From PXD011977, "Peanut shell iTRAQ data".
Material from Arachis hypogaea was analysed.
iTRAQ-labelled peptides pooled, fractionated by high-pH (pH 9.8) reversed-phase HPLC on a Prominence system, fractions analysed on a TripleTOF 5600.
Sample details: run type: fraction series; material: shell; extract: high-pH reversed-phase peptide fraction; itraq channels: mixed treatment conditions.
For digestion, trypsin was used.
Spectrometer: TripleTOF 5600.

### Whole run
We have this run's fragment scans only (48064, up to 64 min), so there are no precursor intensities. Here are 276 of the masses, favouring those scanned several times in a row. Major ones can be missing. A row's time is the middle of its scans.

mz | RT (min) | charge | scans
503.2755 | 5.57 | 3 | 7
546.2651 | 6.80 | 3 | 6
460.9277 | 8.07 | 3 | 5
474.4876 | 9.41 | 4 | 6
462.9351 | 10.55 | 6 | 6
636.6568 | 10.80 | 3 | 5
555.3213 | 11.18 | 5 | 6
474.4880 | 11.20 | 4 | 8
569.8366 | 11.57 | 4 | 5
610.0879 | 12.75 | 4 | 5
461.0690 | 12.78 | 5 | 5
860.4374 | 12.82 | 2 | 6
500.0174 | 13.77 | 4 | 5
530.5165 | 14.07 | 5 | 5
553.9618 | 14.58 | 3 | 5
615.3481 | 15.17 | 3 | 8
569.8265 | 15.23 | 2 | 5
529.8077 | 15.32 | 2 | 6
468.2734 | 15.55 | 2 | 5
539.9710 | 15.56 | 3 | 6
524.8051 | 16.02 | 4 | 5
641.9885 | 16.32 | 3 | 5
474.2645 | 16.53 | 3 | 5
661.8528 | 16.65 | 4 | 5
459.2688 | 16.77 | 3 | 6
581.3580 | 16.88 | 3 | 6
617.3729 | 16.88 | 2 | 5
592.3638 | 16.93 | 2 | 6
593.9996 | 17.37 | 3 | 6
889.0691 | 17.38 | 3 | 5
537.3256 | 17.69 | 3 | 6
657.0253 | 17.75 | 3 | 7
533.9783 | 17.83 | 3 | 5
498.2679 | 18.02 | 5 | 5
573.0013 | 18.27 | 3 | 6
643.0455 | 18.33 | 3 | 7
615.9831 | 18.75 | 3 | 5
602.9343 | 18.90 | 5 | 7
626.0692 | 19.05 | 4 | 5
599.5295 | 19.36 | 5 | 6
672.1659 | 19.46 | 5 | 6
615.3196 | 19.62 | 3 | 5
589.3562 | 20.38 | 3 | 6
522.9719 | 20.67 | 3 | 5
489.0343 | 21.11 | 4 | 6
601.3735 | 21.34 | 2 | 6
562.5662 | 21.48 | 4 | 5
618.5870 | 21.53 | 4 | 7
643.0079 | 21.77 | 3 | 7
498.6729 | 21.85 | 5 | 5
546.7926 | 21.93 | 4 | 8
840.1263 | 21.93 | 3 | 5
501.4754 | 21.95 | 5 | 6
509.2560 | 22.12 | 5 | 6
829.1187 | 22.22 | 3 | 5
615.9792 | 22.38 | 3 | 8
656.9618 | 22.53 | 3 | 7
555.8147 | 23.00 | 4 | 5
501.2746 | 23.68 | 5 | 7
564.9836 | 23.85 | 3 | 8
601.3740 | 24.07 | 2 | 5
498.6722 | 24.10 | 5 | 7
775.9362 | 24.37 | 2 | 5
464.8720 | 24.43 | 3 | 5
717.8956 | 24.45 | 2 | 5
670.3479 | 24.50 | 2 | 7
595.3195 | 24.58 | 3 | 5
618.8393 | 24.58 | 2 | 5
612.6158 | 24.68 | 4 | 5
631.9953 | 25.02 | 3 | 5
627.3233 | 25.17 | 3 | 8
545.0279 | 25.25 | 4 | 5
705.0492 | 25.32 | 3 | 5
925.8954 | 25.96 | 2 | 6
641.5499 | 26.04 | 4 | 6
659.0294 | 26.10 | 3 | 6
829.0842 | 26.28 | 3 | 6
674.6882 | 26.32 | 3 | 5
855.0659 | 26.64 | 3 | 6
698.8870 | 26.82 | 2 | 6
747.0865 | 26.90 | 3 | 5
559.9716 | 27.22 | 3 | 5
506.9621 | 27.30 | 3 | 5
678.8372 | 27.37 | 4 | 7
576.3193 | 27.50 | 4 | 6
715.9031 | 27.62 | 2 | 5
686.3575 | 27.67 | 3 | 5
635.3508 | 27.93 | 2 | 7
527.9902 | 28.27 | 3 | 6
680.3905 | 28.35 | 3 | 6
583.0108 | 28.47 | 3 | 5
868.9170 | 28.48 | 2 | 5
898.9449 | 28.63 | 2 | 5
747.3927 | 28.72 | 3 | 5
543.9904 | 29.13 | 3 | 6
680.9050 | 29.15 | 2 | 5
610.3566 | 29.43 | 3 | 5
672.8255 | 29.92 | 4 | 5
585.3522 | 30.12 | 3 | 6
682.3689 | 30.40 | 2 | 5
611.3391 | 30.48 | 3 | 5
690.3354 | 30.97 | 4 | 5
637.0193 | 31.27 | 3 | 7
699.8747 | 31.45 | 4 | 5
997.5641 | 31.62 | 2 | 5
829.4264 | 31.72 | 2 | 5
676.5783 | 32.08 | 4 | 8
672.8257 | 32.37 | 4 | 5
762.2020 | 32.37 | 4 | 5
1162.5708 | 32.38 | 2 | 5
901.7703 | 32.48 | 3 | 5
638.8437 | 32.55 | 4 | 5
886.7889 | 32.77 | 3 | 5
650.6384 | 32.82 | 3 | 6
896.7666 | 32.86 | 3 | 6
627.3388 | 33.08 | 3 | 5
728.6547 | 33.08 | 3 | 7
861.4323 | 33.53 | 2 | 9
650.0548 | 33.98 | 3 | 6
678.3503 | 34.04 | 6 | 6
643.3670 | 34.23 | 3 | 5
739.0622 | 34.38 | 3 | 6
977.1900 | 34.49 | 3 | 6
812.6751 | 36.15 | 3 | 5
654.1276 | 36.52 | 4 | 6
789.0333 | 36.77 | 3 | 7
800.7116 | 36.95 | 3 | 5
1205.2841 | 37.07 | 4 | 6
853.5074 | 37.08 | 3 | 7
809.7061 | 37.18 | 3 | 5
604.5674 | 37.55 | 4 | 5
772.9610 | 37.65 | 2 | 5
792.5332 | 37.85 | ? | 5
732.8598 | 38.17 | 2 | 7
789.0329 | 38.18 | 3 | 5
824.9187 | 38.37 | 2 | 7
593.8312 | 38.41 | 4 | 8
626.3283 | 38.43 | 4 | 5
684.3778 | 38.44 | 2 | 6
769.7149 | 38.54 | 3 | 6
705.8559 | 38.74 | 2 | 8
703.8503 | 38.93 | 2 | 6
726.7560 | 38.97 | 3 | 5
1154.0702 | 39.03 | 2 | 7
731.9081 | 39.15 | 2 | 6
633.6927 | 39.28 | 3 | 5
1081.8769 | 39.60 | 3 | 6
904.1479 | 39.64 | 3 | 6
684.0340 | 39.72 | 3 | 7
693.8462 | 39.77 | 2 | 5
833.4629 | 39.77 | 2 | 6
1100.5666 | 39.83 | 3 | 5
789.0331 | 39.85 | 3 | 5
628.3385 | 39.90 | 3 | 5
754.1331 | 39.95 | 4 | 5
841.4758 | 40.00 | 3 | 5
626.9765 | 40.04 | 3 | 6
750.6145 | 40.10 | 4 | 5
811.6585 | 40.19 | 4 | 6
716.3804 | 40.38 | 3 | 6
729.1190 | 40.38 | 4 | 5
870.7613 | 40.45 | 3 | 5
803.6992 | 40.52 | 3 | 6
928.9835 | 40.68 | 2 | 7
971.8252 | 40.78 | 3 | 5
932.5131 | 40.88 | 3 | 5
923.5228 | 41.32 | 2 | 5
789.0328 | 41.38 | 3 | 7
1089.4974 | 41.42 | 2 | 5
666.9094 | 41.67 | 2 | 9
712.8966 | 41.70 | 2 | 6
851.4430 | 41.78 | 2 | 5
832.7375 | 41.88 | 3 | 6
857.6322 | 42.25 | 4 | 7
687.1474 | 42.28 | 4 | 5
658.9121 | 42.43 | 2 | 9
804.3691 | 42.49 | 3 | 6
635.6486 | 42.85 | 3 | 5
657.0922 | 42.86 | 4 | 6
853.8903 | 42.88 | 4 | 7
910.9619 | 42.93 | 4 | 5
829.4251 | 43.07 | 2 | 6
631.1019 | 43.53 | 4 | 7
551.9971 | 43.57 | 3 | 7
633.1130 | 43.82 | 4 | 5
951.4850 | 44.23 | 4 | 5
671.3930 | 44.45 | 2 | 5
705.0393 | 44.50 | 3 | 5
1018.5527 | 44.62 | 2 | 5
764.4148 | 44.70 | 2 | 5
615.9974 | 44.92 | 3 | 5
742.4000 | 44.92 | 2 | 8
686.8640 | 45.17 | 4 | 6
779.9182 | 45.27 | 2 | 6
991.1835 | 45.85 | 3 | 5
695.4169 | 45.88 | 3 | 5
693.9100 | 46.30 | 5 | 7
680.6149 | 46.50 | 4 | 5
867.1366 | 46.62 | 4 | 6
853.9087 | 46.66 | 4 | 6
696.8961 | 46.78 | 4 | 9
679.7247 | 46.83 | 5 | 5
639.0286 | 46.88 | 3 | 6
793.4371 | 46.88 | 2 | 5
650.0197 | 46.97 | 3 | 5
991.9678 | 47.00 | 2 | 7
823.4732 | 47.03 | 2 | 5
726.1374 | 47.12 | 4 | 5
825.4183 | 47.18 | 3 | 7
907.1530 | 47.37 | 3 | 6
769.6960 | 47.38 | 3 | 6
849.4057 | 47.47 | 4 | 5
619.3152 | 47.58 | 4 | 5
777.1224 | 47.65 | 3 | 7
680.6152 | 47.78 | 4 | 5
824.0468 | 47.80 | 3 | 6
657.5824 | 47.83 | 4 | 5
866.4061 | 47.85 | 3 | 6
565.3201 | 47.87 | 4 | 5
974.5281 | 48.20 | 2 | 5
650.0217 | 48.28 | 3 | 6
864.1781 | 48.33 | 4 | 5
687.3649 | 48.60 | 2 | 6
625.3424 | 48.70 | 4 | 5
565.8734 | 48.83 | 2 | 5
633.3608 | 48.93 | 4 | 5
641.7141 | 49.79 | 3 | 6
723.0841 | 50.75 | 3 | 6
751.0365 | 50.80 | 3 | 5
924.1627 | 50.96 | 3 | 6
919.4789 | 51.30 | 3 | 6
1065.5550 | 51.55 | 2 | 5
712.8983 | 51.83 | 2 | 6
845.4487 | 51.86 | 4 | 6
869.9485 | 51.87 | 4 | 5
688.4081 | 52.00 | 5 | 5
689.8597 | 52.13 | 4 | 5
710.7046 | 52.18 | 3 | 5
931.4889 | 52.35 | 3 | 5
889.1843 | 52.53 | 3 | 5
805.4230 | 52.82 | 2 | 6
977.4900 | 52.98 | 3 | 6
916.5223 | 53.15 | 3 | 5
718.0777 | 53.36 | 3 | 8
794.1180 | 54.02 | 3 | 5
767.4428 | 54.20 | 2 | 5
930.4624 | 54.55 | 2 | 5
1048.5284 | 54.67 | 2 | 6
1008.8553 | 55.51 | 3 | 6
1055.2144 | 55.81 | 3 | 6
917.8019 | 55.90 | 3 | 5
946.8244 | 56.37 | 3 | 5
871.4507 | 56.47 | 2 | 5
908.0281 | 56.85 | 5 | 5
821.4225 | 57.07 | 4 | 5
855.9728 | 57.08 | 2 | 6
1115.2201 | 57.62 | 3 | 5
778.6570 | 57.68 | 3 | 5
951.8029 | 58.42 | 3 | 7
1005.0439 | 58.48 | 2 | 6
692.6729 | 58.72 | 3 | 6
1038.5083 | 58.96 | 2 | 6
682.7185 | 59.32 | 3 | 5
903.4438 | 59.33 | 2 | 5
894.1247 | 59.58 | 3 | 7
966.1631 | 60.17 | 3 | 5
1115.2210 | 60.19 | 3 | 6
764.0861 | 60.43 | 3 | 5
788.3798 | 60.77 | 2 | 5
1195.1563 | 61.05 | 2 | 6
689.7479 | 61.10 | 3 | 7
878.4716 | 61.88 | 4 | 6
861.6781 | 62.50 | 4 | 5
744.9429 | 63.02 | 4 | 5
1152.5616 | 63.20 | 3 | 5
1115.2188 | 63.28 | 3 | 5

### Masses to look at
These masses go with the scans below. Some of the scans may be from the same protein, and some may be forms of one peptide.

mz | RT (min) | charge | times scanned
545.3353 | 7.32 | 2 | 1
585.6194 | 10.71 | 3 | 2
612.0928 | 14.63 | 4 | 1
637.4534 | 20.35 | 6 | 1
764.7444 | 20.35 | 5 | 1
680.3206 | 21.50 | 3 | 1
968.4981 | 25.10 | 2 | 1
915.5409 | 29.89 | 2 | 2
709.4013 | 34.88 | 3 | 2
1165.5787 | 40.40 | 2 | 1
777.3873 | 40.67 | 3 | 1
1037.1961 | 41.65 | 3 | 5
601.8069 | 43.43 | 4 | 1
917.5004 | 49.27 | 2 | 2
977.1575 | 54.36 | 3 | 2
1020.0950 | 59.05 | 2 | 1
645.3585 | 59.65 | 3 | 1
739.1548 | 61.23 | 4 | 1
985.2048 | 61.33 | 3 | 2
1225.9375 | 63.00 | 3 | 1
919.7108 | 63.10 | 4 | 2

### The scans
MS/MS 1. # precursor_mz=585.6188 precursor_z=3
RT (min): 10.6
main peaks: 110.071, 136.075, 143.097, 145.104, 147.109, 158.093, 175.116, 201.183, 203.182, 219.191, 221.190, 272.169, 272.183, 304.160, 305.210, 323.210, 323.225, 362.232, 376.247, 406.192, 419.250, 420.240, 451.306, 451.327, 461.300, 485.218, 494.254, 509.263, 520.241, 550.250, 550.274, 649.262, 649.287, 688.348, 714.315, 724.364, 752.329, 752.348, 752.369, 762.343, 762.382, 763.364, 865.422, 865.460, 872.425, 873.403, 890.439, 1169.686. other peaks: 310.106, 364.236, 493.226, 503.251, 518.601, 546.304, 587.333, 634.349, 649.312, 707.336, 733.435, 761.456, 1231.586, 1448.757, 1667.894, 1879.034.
Peak identities:
m/z 175.116: y_1
m/z 304.160: y_2
m/z 520.241: y_4
m/z 649.287: y_5
m/z 890.439: y_7
m/z 362.232: b_1
m/z 509.263: b_2
m/z 752.348: b_4
m/z 865.422: b_5
m/z 158.093: y_1-NH3
m/z 872.425: y_7-H2O
m/z 873.403: y_7-NH3
m/z 550.274: y_9-H2O^2
m/z 688.348: b_4-CH4SO
m/z 305.210: whole tag
Interpretation: [iTRAQ8plex]-GM[Oxidation]ENLQLETDER (prob. 0.99)
From: non-specific serine/threonine protein kinase (Ahy_A01g001650, A0A445EP82)

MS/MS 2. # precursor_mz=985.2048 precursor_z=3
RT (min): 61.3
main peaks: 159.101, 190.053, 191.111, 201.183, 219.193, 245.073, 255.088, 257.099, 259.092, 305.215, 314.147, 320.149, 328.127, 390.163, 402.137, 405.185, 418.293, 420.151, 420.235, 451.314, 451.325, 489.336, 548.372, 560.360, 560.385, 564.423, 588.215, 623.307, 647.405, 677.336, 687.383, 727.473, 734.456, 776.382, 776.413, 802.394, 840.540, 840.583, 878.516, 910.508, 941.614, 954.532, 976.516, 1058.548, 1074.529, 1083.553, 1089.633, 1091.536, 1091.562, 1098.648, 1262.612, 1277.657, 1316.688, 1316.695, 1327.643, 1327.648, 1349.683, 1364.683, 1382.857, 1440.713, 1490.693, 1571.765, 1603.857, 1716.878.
Peak identities:
m/z 451.314: y_1
m/z 727.473: y_3
m/z 840.540: y_4
m/z 941.614: y_5
m/z 1382.857: y_9
m/z 878.516: y_12^2
m/z 418.293: b_1
m/z 489.336: b_2
m/z 560.360: b_3
m/z 647.405: b_4
m/z 954.532: b_7
m/z 1083.553: b_8
m/z 1327.643: b_10
m/z 1440.713: b_11
m/z 1571.765: b_12
m/z 305.215: whole tag
Interpretation: [iTRAQ8plex]-LAASSYGEDELMSLIQTLYIK[iTRAQ8plex] (prob. 0.99)
From: Uncharacterized protein (Ahy_A10g047587, A0A445B2Y4)

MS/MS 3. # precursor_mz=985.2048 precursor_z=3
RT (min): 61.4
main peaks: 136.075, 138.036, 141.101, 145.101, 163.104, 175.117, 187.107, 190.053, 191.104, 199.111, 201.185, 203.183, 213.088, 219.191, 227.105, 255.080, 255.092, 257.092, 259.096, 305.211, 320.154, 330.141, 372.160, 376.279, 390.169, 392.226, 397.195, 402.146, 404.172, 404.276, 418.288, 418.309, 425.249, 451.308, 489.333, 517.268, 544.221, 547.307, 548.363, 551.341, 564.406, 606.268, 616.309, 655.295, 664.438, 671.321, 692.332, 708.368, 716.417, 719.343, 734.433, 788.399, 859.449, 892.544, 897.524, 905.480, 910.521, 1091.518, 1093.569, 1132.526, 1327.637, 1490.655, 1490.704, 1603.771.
Peak identities:
m/z 564.406: y_2
m/z 489.333: b_2
m/z 734.433: b_5
m/z 1327.637: b_10
m/z 716.417: b_5-H2O
m/z 136.075: imm. Y
m/z 305.211: whole tag
Interpretation: [iTRAQ8plex]-LAASSYGEDELMSLIQTLYIK[iTRAQ8plex] (prob. 0.60)
From: Uncharacterized protein (Ahy_A10g047587, A0A445B2Y4), if the peptide is right

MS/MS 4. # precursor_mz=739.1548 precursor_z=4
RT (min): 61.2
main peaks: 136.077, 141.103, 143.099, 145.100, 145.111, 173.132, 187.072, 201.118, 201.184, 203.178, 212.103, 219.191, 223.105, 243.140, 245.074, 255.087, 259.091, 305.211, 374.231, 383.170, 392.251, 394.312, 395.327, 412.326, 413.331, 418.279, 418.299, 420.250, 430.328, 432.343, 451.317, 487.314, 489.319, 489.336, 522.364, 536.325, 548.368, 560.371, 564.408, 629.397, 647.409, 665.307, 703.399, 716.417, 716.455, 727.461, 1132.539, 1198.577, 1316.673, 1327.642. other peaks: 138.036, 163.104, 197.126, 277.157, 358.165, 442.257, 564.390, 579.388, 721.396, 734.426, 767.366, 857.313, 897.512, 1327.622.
Same neutral mass as scan 2, at another charge and at about the same time. Shared peaks include scan 2's b_1, b_2, b_3, b_4, b_10, y_1 and y_3.
Peak identities:
m/z 451.317: y_1
m/z 564.408: y_2
m/z 727.461: y_3
m/z 418.299: b_1
m/z 489.336: b_2
m/z 560.371: b_3
m/z 647.409: b_4
m/z 734.426: b_5
m/z 897.512: b_6
m/z 1198.577: b_9
m/z 1327.642: b_10
m/z 629.397: b_4-H2O
m/z 716.417: b_5-H2O
m/z 358.165: internal DEL
m/z 136.077: imm. Y
Interpretation: [iTRAQ8plex]-LAASSYGEDELMSLIQTLYIK[iTRAQ8plex] (prob. 0.99)
From: Uncharacterized protein (Ahy_A10g047587, A0A445B2Y4)

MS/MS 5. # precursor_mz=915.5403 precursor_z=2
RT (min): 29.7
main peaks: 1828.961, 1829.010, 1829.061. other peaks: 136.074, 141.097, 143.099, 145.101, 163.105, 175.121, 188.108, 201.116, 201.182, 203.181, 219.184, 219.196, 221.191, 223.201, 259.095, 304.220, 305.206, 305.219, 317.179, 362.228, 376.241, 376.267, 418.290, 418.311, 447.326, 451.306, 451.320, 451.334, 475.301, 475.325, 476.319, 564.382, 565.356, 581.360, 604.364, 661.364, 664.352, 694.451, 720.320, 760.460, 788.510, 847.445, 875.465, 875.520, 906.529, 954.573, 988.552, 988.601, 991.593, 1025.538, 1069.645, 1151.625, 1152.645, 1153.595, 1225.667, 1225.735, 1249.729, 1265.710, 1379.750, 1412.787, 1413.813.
Peak identities:
m/z 451.320: y_1
m/z 1249.729: y_8
m/z 1412.787: y_9
m/z 418.290: b_1
m/z 581.360: b_2
m/z 694.451: b_3
m/z 1025.538: b_6
m/z 1153.595: b_7
m/z 1379.750: b_9
m/z 788.510: y_4-NH3
m/z 906.529: precursor-H2O^2
m/z 136.074: imm. Y
Interpretation: [iTRAQ8plex]-IYLSEDQILK[iTRAQ8plex] (prob. 0.90)
From: NmrA-like domain-containing protein (Ahy_B05g079315, A0A444Z9I3)

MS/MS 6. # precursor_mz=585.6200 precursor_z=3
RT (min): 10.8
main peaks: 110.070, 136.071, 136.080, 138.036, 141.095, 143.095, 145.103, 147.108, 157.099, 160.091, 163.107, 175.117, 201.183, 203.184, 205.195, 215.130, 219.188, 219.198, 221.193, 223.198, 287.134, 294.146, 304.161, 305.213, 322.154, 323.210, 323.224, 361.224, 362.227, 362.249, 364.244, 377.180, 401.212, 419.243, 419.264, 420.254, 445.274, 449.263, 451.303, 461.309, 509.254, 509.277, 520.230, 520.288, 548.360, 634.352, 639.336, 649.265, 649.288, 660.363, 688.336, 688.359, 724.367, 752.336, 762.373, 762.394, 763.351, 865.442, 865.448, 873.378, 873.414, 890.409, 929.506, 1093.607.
The same precursor as scan 1 and at about the same time. The peaks in common include that scan's b_1, b_5, y_1, y_2, y_4 and y_5.
Peak identities:
m/z 175.117: y_1
m/z 304.161: y_2
m/z 520.230: y_4
m/z 649.288: y_5
m/z 762.373: y_6
m/z 890.409: y_7
m/z 362.227: b_1
m/z 509.277: b_2
m/z 865.442: b_5
m/z 287.134: y_2-NH3
m/z 873.378: y_7-NH3
m/z 445.274: b_2-CH4SO
m/z 688.359: b_4-CH4SO
m/z 305.213: whole tag
Interpretation: [iTRAQ8plex]-GM[Oxidation]ENLQLETDER (prob. 0.99)
From: non-specific serine/threonine protein kinase (Ahy_A01g001650, A0A445EP82)

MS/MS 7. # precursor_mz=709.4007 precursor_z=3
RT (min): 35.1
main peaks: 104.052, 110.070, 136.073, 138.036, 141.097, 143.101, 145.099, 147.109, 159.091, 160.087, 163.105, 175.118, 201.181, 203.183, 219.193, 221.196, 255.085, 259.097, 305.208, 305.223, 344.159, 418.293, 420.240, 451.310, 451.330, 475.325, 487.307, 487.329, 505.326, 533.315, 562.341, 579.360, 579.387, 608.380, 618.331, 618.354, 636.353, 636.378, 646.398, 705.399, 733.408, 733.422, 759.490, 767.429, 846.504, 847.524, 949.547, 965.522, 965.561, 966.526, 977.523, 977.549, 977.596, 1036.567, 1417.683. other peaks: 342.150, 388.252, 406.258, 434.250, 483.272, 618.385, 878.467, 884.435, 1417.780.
Peak identities:
m/z 451.310: y_1
m/z 579.387: y_2
m/z 767.429: y_4
m/z 965.522: y_6
m/z 483.272: y_6^2
m/z 1036.567: y_7
m/z 418.293: b_1
m/z 505.326: b_2
m/z 636.378: b_3
m/z 733.422: b_4
m/z 846.504: b_5
m/z 977.549: b_6
m/z 562.341: y_2-NH3
m/z 618.354: b_3-H2O
m/z 608.380: a_3
m/z 949.547: a_6
m/z 104.052: imm. M
m/z 966.526: y_6 13C
Interpretation: [iTRAQ8plex]-ISMPIMIAPTGMQK[iTRAQ8plex] (prob. 0.99)
From: (S)-2-hydroxy-acid oxidase (Ahy_B10g100472, A0A444WWT7)

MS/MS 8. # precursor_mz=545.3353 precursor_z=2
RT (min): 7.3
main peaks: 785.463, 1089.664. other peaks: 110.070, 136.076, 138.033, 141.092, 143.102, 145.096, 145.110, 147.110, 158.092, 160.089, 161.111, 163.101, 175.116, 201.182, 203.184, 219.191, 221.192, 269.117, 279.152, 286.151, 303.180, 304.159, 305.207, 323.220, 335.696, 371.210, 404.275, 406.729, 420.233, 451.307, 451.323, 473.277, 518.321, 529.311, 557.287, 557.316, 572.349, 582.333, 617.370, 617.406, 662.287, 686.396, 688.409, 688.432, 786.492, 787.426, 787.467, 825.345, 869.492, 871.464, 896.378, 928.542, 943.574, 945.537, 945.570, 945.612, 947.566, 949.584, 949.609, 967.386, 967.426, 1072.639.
Peak identities:
m/z 175.116: y_1
m/z 303.180: y_2
m/z 473.277: y_4
m/z 572.349: y_5
m/z 686.396: y_6
m/z 404.275: b_1
m/z 518.321: b_2
m/z 688.432: b_4
m/z 158.092: y_1-NH3
m/z 286.151: y_2-NH3
m/z 1089.664: precursor
Interpretation: [iTRAQ8plex]-VNVAVQR (prob. 0.90)
From: NADPH--cytochrome P450 reductase (Ahy_A07g033371, A0A445C920)

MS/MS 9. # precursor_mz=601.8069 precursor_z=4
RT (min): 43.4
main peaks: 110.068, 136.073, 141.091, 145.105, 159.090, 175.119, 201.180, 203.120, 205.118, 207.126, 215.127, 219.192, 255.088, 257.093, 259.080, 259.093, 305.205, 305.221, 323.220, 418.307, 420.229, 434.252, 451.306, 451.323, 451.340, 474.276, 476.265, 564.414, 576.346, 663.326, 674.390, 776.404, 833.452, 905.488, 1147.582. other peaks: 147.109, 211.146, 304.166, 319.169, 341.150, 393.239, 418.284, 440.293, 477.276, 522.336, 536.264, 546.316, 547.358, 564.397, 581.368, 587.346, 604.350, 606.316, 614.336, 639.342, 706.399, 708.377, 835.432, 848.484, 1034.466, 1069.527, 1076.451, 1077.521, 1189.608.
Peak identities:
m/z 175.119: y_1
m/z 587.346: y_5
m/z 835.432: y_17^2
m/z 434.252: b_1
Interpretation: [iTRAQ8plex]-EEGDPREGSAGGGGRTILADR (prob. 0.60)
From: Uncharacterized protein (DS421_19g656860, A0A6B9V956), if the peptide is right

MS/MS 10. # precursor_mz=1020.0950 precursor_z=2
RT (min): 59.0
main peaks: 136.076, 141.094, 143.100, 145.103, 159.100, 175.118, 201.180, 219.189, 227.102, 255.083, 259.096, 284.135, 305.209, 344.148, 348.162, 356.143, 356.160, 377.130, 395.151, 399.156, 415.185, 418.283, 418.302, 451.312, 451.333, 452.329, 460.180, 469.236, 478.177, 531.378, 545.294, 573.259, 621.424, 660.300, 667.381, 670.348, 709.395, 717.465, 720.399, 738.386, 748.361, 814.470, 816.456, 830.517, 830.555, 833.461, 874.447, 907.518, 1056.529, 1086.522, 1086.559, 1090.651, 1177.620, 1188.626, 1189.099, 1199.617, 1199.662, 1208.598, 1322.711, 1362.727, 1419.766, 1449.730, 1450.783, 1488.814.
Peak identities:
m/z 451.312: y_1
m/z 621.424: y_3
m/z 1322.711: y_9
m/z 418.302: b_1
m/z 531.378: b_2
m/z 717.465: b_3
m/z 830.555: b_4
Interpretation: [iTRAQ8plex]-LLWLMENVDAVK[iTRAQ8plex] (prob. 0.98)
From: glycerol kinase (Ahy_B09g095669, A0A444XFP2)

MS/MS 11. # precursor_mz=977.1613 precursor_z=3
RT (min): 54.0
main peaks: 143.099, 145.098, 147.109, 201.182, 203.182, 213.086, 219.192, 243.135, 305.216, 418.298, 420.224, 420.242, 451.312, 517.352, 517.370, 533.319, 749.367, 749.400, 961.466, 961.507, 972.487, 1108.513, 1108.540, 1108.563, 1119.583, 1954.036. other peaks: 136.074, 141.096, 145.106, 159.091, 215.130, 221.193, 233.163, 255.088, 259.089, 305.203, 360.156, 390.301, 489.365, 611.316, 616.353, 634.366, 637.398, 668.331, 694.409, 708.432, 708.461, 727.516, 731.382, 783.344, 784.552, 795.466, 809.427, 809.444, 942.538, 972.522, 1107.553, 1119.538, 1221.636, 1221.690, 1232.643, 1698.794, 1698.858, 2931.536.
Peak identities:
m/z 451.312: y_1
m/z 637.398: y_2
m/z 708.432: y_3
m/z 795.466: y_4
m/z 942.538: y_5
m/z 418.298: b_1
m/z 517.370: b_2
m/z 727.516: b_4
m/z 390.301: a_1
m/z 489.365: a_2
m/z 159.091: imm. W
m/z 305.216: whole tag
Interpretation: [iTRAQ8plex]-LVPLGLGDDDQ[Deamidated]SIEDDFSAWK[iTRAQ8plex] (prob. 0.50); else [iTRAQ8plex]-LVPLGLGDDDQSIEDDFSAWK[iTRAQ8plex] picked at isotope +1 (prob. 0.40)
Deamidation and a 13C precursor both add about 1 Da.
From: NADPH--cytochrome P450 reductase (Ahy_A07g033371, A0A445C920)

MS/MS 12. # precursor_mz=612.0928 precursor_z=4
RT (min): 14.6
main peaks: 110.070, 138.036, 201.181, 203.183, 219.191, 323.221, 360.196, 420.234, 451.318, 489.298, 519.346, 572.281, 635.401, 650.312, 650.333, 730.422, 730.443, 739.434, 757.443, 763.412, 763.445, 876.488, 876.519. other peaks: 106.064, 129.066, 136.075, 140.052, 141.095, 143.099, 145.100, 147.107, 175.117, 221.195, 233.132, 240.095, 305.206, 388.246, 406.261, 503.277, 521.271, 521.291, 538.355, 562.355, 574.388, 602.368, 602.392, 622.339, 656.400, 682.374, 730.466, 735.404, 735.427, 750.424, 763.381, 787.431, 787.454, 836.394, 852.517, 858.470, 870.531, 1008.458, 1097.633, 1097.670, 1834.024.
Peak identities:
m/z 451.318: y_1
m/z 538.355: y_2
m/z 635.401: y_3
m/z 750.424: y_4
m/z 406.261: b_1
m/z 519.346: b_2
m/z 656.400: b_3
m/z 757.443: b_4
m/z 870.531: b_5
m/z 1097.670: b_7
m/z 739.434: b_4-H2O
m/z 852.517: b_5-H2O
m/z 110.070: imm. H
Interpretation: [iTRAQ8plex]-TLHTIVQQQENVDPSK[iTRAQ8plex] (prob. 0.99)
From: NADPH--cytochrome P450 reductase (Ahy_A07g033371, A0A445C920)

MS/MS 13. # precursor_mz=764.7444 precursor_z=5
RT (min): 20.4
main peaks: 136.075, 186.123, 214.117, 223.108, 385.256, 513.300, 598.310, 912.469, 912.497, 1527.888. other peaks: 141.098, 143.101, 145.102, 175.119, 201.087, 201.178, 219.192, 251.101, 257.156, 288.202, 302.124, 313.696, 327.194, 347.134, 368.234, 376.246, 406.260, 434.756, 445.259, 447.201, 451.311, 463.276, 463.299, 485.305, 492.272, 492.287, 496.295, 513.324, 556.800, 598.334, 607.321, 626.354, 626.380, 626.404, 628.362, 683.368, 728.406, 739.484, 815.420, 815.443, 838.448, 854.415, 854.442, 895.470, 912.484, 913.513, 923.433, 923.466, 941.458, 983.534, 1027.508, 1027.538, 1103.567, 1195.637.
Peak identities:
m/z 175.119: y_1
m/z 288.202: y_2
m/z 385.256: y_3
m/z 513.324: y_4
m/z 257.156: y_4^2
m/z 728.406: y_6
m/z 815.443: y_7
m/z 912.484: y_8
m/z 1027.508: y_9
m/z 406.260: b_1
m/z 463.276: b_2
m/z 626.354: b_3
m/z 683.368: b_4
m/z 854.442: b_7
m/z 941.458: b_8
m/z 368.234: y_3-NH3
m/z 496.295: y_4-NH3
m/z 895.470: y_8-NH3
m/z 923.466: b_8-H2O
m/z 136.075: imm. Y
Interpretation: [iTRAQ8plex]-TGYGGGGSYGSSYGGGGTYGSSYGTSYDPSTNQPIR (prob. 0.90)
From: Oleosin Ara h 15.0101 (Q647G3)

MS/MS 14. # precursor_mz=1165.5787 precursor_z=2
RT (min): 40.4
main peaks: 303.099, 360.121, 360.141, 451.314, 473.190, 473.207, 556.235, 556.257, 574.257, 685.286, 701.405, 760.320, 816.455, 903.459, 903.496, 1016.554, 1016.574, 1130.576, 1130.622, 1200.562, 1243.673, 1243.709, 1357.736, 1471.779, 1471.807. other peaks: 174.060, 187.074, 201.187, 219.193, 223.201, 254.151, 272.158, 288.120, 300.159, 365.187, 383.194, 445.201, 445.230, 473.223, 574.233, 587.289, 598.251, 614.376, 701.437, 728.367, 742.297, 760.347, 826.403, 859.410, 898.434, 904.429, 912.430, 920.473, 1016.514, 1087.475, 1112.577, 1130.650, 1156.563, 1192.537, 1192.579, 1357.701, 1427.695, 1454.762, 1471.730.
Peak identities:
m/z 451.314: y_1
m/z 614.376: y_2
m/z 701.405: y_3
m/z 816.455: y_4
m/z 903.459: y_5
m/z 1016.554: y_6
m/z 1243.673: y_8
m/z 1357.736: y_9
m/z 1471.779: y_10
m/z 174.060: b_1
m/z 303.099: b_2
m/z 360.121: b_3
m/z 473.207: b_4
m/z 574.257: b_5
m/z 760.320: b_7
m/z 1087.475: b_10
m/z 1200.562: b_11
m/z 1427.695: b_13
m/z 1112.577: y_7-H2O
m/z 1454.762: y_10-NH3
m/z 920.473: y_14-H2O^2
m/z 556.235: b_5-H2O
m/z 685.286: b_6-H2O
m/z 742.297: b_7-H2O
m/z 1156.563: precursor-H2O^2
m/z 254.151: internal GIT-H2O
m/z 272.158: internal GIT
m/z 288.120: internal TEG
Interpretation: [Acetyl]-MEGITEGVNNINISDSYK[iTRAQ8plex] (prob. 0.99)
From: DNA/RNA-binding protein Alba-like domain-containing protein (Ahy_A07g037378, A0A445CIK1)

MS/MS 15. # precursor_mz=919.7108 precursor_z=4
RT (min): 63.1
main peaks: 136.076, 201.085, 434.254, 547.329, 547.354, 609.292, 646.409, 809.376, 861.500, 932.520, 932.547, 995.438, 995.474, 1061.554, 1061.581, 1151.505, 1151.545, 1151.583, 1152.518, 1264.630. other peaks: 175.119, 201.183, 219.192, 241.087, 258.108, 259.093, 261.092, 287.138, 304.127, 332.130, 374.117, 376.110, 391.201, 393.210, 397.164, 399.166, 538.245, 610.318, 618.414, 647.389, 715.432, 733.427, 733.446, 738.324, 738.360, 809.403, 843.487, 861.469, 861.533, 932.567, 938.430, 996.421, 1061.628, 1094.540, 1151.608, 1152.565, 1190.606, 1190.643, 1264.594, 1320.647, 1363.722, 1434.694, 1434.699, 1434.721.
Peak identities:
m/z 175.119: y_1
m/z 391.201: y_3
m/z 609.292: y_5
m/z 809.376: y_7
m/z 938.430: y_8
m/z 995.438: y_9
m/z 1151.545: y_11
m/z 1264.630: y_12
m/z 434.254: b_1
m/z 547.329: b_2
m/z 646.409: b_3
m/z 733.446: b_4
m/z 861.500: b_5
m/z 932.547: b_6
m/z 1061.581: b_7
m/z 1190.606: b_8
m/z 1434.694: b_10
m/z 287.138: y_2-NH3
m/z 715.432: b_4-H2O
m/z 843.487: b_5-H2O
m/z 618.414: a_3
m/z 258.108: internal GEA
m/z 259.093: internal EE
m/z 261.092: internal ME
m/z 332.130: internal MEA
m/z 136.076: imm. Y
Interpretation: [iTRAQ8plex]-ELVSQAEEEDMEALLGTYVIGVGEAEAFSER (prob. 0.90)
From: Exocyst complex component Sec3 PIP2-binding N-terminal domain-containing protein (Ahy_B06g086057, A0A444YWN3)

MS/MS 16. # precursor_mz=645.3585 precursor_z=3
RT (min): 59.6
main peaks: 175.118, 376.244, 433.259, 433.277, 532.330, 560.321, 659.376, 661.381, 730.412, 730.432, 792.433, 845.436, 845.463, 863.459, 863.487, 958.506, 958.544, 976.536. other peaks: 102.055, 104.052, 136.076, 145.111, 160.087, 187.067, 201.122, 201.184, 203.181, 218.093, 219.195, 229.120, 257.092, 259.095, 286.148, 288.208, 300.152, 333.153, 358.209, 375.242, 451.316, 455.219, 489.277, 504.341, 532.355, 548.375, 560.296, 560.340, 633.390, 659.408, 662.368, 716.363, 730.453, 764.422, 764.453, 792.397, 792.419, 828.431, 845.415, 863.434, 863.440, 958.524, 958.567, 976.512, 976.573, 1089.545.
Peak identities:
m/z 175.118: y_1
m/z 288.208: y_2
m/z 375.242: y_3
m/z 489.277: y_4
m/z 560.321: y_5
m/z 659.376: y_6
m/z 730.412: y_7
m/z 845.436: y_8
m/z 958.524: y_9
m/z 376.244: b_1
m/z 433.277: b_2
m/z 532.330: b_3
m/z 661.381: b_4
m/z 792.419: b_5
m/z 863.459: b_6
m/z 976.536: b_7
m/z 358.209: y_3-NH3
m/z 828.431: y_8-NH3
m/z 504.341: a_3
m/z 764.422: a_5
m/z 201.122: internal SI
m/z 300.152: internal IDA
m/z 102.055: imm. E
m/z 104.052: imm. M
Interpretation: [iTRAQ8plex]-AGVEMAIIDAVANSIR (prob. 0.99)
From: Dipeptide epimerase (Ahy_B03g061924, A0A444ZSH0)

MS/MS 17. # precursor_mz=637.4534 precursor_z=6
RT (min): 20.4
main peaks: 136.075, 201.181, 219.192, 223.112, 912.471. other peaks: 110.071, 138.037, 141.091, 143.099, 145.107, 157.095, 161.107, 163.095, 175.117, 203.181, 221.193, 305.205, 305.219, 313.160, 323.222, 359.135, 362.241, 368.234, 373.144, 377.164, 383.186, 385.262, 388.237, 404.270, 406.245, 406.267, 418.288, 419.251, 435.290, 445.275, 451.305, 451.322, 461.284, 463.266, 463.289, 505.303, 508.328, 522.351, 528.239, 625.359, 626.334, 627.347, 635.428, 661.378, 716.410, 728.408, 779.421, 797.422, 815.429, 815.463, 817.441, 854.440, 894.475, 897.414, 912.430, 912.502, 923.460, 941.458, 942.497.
Same neutral mass as scan 13, in a different charge state and at about the same time. Shared peaks include scan 13's b_1, b_7, b_8, y_1, y_3, y_6, y_7 and y_8.
Peak identities:
m/z 175.117: y_1
m/z 385.262: y_3
m/z 627.347: y_5
m/z 728.408: y_6
m/z 815.429: y_7
m/z 912.502: y_8
m/z 406.267: b_1
m/z 463.289: b_2
m/z 626.334: b_3
m/z 797.422: b_6
m/z 854.440: b_7
m/z 941.458: b_8
m/z 368.234: y_3-NH3
m/z 894.475: y_8-H2O
m/z 445.275: b_2-H2O
m/z 923.460: b_8-H2O
m/z 435.290: a_2
m/z 136.075: imm. Y
Interpretation: [iTRAQ8plex]-TGYGGGGSYGSSYGGGGTYGSSYGTSYDPSTNQPIR (prob. 0.90)
From: Oleosin Ara h 15.0101 (Q647G3)

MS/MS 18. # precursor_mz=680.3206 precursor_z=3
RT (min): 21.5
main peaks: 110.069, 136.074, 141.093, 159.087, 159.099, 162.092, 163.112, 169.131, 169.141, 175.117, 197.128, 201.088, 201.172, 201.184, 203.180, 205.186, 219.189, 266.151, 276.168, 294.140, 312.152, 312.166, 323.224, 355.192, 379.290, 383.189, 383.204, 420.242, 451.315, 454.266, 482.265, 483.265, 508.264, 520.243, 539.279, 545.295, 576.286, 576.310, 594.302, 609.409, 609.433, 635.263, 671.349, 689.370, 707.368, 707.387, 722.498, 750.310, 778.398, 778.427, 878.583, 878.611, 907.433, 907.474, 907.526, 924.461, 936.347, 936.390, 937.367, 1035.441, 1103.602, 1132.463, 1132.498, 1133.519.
Peak identities:
m/z 175.117: y_1
m/z 276.168: y_2
m/z 520.243: y_4
m/z 635.263: y_5
m/z 1035.441: y_8
m/z 1132.498: y_9
m/z 420.242: b_1
m/z 594.302: b_3
m/z 707.387: b_4
m/z 778.427: b_5
m/z 907.474: b_6
m/z 1103.602: b_8
m/z 576.286: b_3-H2O
m/z 689.370: b_4-H2O
Interpretation: [iTRAQ8plex]-DSSIAEPVWDDEDTR (prob. 0.99)
From: MIF4G domain-containing protein (Ahy_B03g065096, A0A445A0R5)

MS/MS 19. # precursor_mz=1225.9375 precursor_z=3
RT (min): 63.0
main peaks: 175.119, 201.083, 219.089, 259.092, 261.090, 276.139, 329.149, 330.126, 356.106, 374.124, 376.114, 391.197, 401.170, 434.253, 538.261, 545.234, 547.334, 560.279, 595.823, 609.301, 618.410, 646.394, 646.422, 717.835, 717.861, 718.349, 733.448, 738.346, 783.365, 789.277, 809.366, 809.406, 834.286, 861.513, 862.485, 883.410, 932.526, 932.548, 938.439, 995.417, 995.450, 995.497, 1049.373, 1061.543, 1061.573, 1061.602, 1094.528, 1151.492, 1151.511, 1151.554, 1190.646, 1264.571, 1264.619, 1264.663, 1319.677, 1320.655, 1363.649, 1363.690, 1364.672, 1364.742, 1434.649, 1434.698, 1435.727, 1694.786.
The same neutral mass as scan 15, at another charge and at about the same time. Recurring here: scan 15's b_10, y_1, y_3, y_5, y_7, y_8, y_9 and y_12.
Peak identities:
m/z 175.119: y_1
m/z 391.197: y_3
m/z 538.261: y_4
m/z 609.301: y_5
m/z 738.346: y_6
m/z 809.366: y_7
m/z 938.439: y_8
m/z 995.450: y_9
m/z 1094.528: y_10
m/z 1151.511: y_11
m/z 1264.619: y_12
m/z 1363.690: y_13
m/z 434.253: b_1
m/z 547.334: b_2
m/z 733.448: b_4
m/z 861.513: b_5
m/z 932.526: b_6
m/z 1061.573: b_7
m/z 1319.677: b_9
m/z 1434.698: b_10
m/z 1694.786: b_12
m/z 1363.649: y_25-H2O^2
m/z 618.410: a_3
m/z 259.092: internal EE
m/z 261.090: internal ME
m/z 329.149: internal QAE
m/z 374.124: internal EED
m/z 401.170: internal EAEA
Interpretation: [iTRAQ8plex]-ELVSQAEEEDMEALLGTYVIGVGEAEAFSER (prob. 0.99)
From: Exocyst complex component Sec3 PIP2-binding N-terminal domain-containing protein (Ahy_B06g086057, A0A444YWN3)

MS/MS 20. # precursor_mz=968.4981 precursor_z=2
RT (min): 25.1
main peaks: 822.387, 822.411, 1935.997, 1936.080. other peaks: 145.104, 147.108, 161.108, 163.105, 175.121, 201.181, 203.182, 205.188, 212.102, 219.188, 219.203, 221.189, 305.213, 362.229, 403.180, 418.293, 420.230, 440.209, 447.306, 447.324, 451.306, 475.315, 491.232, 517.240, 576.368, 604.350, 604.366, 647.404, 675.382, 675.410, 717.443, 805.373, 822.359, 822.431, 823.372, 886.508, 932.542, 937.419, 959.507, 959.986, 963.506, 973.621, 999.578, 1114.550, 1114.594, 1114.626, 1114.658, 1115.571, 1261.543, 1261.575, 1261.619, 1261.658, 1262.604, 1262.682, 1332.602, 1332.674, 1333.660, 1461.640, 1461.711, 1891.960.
Peak identities:
m/z 175.121: y_1
m/z 491.232: y_4
m/z 822.387: y_7
m/z 937.419: y_8
m/z 1261.619: y_11
m/z 362.229: b_1
m/z 475.315: b_2
m/z 604.366: b_3
m/z 675.410: b_4
m/z 886.508: b_6
m/z 999.578: b_7
m/z 1114.594: b_8
m/z 403.180: y_3-NH3
m/z 805.373: y_7-NH3
m/z 517.240: y_9-NH3^2
m/z 447.324: a_2
m/z 576.368: a_3
m/z 647.404: a_4
m/z 959.507: precursor-H2O^2
m/z 959.986: precursor-NH3^2
m/z 1935.997: precursor
m/z 305.213: whole tag
Interpretation: [iTRAQ8plex]-GLEAPNLDPAYANMR (prob. 0.99)
From: Exocyst complex component Sec3 PIP2-binding N-terminal domain-containing protein (Ahy_B06g086057, A0A444YWN3)

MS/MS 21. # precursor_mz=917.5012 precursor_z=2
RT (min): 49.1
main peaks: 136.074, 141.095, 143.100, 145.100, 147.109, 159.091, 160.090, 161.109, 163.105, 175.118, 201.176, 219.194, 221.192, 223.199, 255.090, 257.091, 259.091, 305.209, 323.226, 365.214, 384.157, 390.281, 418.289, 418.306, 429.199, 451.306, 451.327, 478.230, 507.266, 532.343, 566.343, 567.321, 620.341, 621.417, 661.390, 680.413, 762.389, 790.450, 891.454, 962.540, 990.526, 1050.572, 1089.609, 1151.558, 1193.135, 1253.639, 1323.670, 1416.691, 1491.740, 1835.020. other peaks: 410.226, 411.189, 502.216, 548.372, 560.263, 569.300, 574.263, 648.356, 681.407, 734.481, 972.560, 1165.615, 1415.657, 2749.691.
Peak identities: none made
Interpretation: unassigned

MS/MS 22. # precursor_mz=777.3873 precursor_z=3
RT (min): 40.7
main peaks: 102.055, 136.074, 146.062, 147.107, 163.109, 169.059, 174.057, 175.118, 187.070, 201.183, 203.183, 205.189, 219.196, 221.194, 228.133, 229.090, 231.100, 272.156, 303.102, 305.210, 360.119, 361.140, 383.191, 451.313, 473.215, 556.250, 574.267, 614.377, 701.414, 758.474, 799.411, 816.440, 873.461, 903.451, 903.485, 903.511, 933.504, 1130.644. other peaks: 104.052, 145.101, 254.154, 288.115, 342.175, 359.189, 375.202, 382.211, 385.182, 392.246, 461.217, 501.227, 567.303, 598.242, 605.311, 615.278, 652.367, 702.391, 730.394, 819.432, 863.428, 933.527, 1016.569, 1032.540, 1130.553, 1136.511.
Same neutral mass as scan 14, in a different charge state and at about the same time. Shared peaks include scan 14's b_2, b_3, b_4, y_1, y_2, y_3, y_4 and y_6.
Peak identities:
m/z 451.313: y_1
m/z 614.377: y_2
m/z 701.414: y_3
m/z 816.440: y_4
m/z 903.485: y_5
m/z 1016.569: y_6
m/z 174.057: b_1
m/z 303.102: b_2
m/z 360.119: b_3
m/z 473.215: b_4
m/z 799.411: y_4-NH3
m/z 556.250: b_5-H2O
m/z 146.062: a_1
m/z 187.070: internal EG
m/z 228.133: internal NI
m/z 342.175: internal NNI
m/z 385.182: internal GVNN
m/z 102.055: imm. E
m/z 104.052: imm. M
m/z 136.074: imm. Y
m/z 305.210: whole tag
Interpretation: [Acetyl]-MEGITEGVNNINISDSYK[iTRAQ8plex] (prob. 0.99)
From: DNA/RNA-binding protein Alba-like domain-containing protein (Ahy_A07g037378, A0A445CIK1)

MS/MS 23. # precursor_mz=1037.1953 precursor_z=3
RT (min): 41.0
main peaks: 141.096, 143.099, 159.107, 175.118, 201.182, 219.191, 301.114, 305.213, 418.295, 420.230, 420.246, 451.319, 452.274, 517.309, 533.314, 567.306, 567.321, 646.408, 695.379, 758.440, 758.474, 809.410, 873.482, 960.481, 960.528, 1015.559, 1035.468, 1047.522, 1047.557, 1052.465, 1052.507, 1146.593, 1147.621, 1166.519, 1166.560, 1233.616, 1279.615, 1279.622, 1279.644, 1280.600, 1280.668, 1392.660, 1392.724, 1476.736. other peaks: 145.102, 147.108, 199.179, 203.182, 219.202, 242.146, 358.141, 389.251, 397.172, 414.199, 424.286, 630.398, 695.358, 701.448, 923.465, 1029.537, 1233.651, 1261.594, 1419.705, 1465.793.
Peak identities: none made
Interpretation: unknown

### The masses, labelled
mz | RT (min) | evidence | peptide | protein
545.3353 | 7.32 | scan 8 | [iTRAQ8plex]-VNVAVQR | NADPH--cytochrome P450 reductase (A0A445C920)
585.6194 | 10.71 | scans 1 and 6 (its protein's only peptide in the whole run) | [iTRAQ8plex]-GM[Oxidation]ENLQLETDER | non-specific serine/threonine protein kinase (A0A445EP82) (rests on one peptide)
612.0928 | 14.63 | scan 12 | [iTRAQ8plex]-TLHTIVQQQENVDPSK[iTRAQ8plex] | NADPH--cytochrome P450 reductase (A0A445C920)
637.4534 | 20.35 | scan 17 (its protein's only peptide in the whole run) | [iTRAQ8plex]-TGYGGGGSYGSSYGGGGTYGSSYGTSYDPSTNQPIR | Oleosin Ara h 15.0101 (Q647G3) (rests on one peptide)
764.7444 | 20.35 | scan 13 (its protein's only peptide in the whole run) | [iTRAQ8plex]-TGYGGGGSYGSSYGGGGTYGSSYGTSYDPSTNQPIR | Oleosin Ara h 15.0101 (Q647G3) (rests on one peptide)
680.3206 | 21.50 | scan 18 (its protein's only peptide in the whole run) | [iTRAQ8plex]-DSSIAEPVWDDEDTR | MIF4G domain-containing protein (A0A445A0R5) (rests on one peptide)
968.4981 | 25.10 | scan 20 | [iTRAQ8plex]-GLEAPNLDPAYANMR | Exocyst complex component Sec3 PIP2-binding N-terminal domain-containing protein (A0A444YWN3)
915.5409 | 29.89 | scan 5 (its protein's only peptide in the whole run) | [iTRAQ8plex]-IYLSEDQILK[iTRAQ8plex] | NmrA-like domain-containing protein (A0A444Z9I3) (rests on one peptide)
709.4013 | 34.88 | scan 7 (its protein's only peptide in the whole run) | [iTRAQ8plex]-ISMPIMIAPTGMQK[iTRAQ8plex] | (S)-2-hydroxy-acid oxidase (A0A444WWT7) (rests on one peptide)
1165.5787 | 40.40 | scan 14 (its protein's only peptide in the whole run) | [Acetyl]-MEGITEGVNNINISDSYK[iTRAQ8plex] | DNA/RNA-binding protein Alba-like domain-containing protein (A0A445CIK1) (rests on one peptide)
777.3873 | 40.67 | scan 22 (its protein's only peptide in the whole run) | [Acetyl]-MEGITEGVNNINISDSYK[iTRAQ8plex] | DNA/RNA-binding protein Alba-like domain-containing protein (A0A445CIK1) (rests on one peptide)
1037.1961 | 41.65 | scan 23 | not assigned | -
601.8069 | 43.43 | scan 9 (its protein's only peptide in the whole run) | [iTRAQ8plex]-EEGDPREGSAGGGGRTILADR (uncertain) | Uncharacterized protein (A0A6B9V956), if the peptide is right (rests on one peptide)
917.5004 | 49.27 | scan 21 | not assigned | -
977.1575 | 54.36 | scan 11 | [iTRAQ8plex]-LVPLGLGDDDQ[Deamidated]SIEDDFSAWK[iTRAQ8plex] (uncertain) | NADPH--cytochrome P450 reductase (A0A445C920)
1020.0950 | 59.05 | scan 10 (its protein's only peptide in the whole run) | [iTRAQ8plex]-LLWLMENVDAVK[iTRAQ8plex] | glycerol kinase (A0A444XFP2) (rests on one peptide)
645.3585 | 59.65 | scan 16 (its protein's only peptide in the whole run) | [iTRAQ8plex]-AGVEMAIIDAVANSIR | Dipeptide epimerase (A0A444ZSH0) (rests on one peptide)
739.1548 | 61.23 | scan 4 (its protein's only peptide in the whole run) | [iTRAQ8plex]-LAASSYGEDELMSLIQTLYIK[iTRAQ8plex] | Uncharacterized protein (A0A445B2Y4) (rests on one peptide)
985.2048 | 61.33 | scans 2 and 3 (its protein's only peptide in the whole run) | [iTRAQ8plex]-LAASSYGEDELMSLIQTLYIK[iTRAQ8plex] | Uncharacterized protein (A0A445B2Y4) (rests on one peptide)
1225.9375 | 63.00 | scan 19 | [iTRAQ8plex]-ELVSQAEEEDMEALLGTYVIGVGEAEAFSER | Exocyst complex component Sec3 PIP2-binding N-terminal domain-containing protein (A0A444YWN3)
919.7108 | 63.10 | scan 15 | [iTRAQ8plex]-ELVSQAEEEDMEALLGTYVIGVGEAEAFSER | Exocyst complex component Sec3 PIP2-binding N-terminal domain-containing protein (A0A444YWN3)

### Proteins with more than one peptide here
- Scans 8, 11 and 12: 3 peptides of NADPH--cytochrome P450 reductase (Ahy_A07g033371, A0A445C920). These scans cover residues 346-366, 432-438 and 788-803 of its 822 residues.
- Scans 15, 19 and 20: 2 peptides of Exocyst complex component Sec3 PIP2-binding N-terminal domain-containing protein (Ahy_B06g086057, A0A444YWN3). These scans cover residues 200-230 and 355-369 of its 883 residues.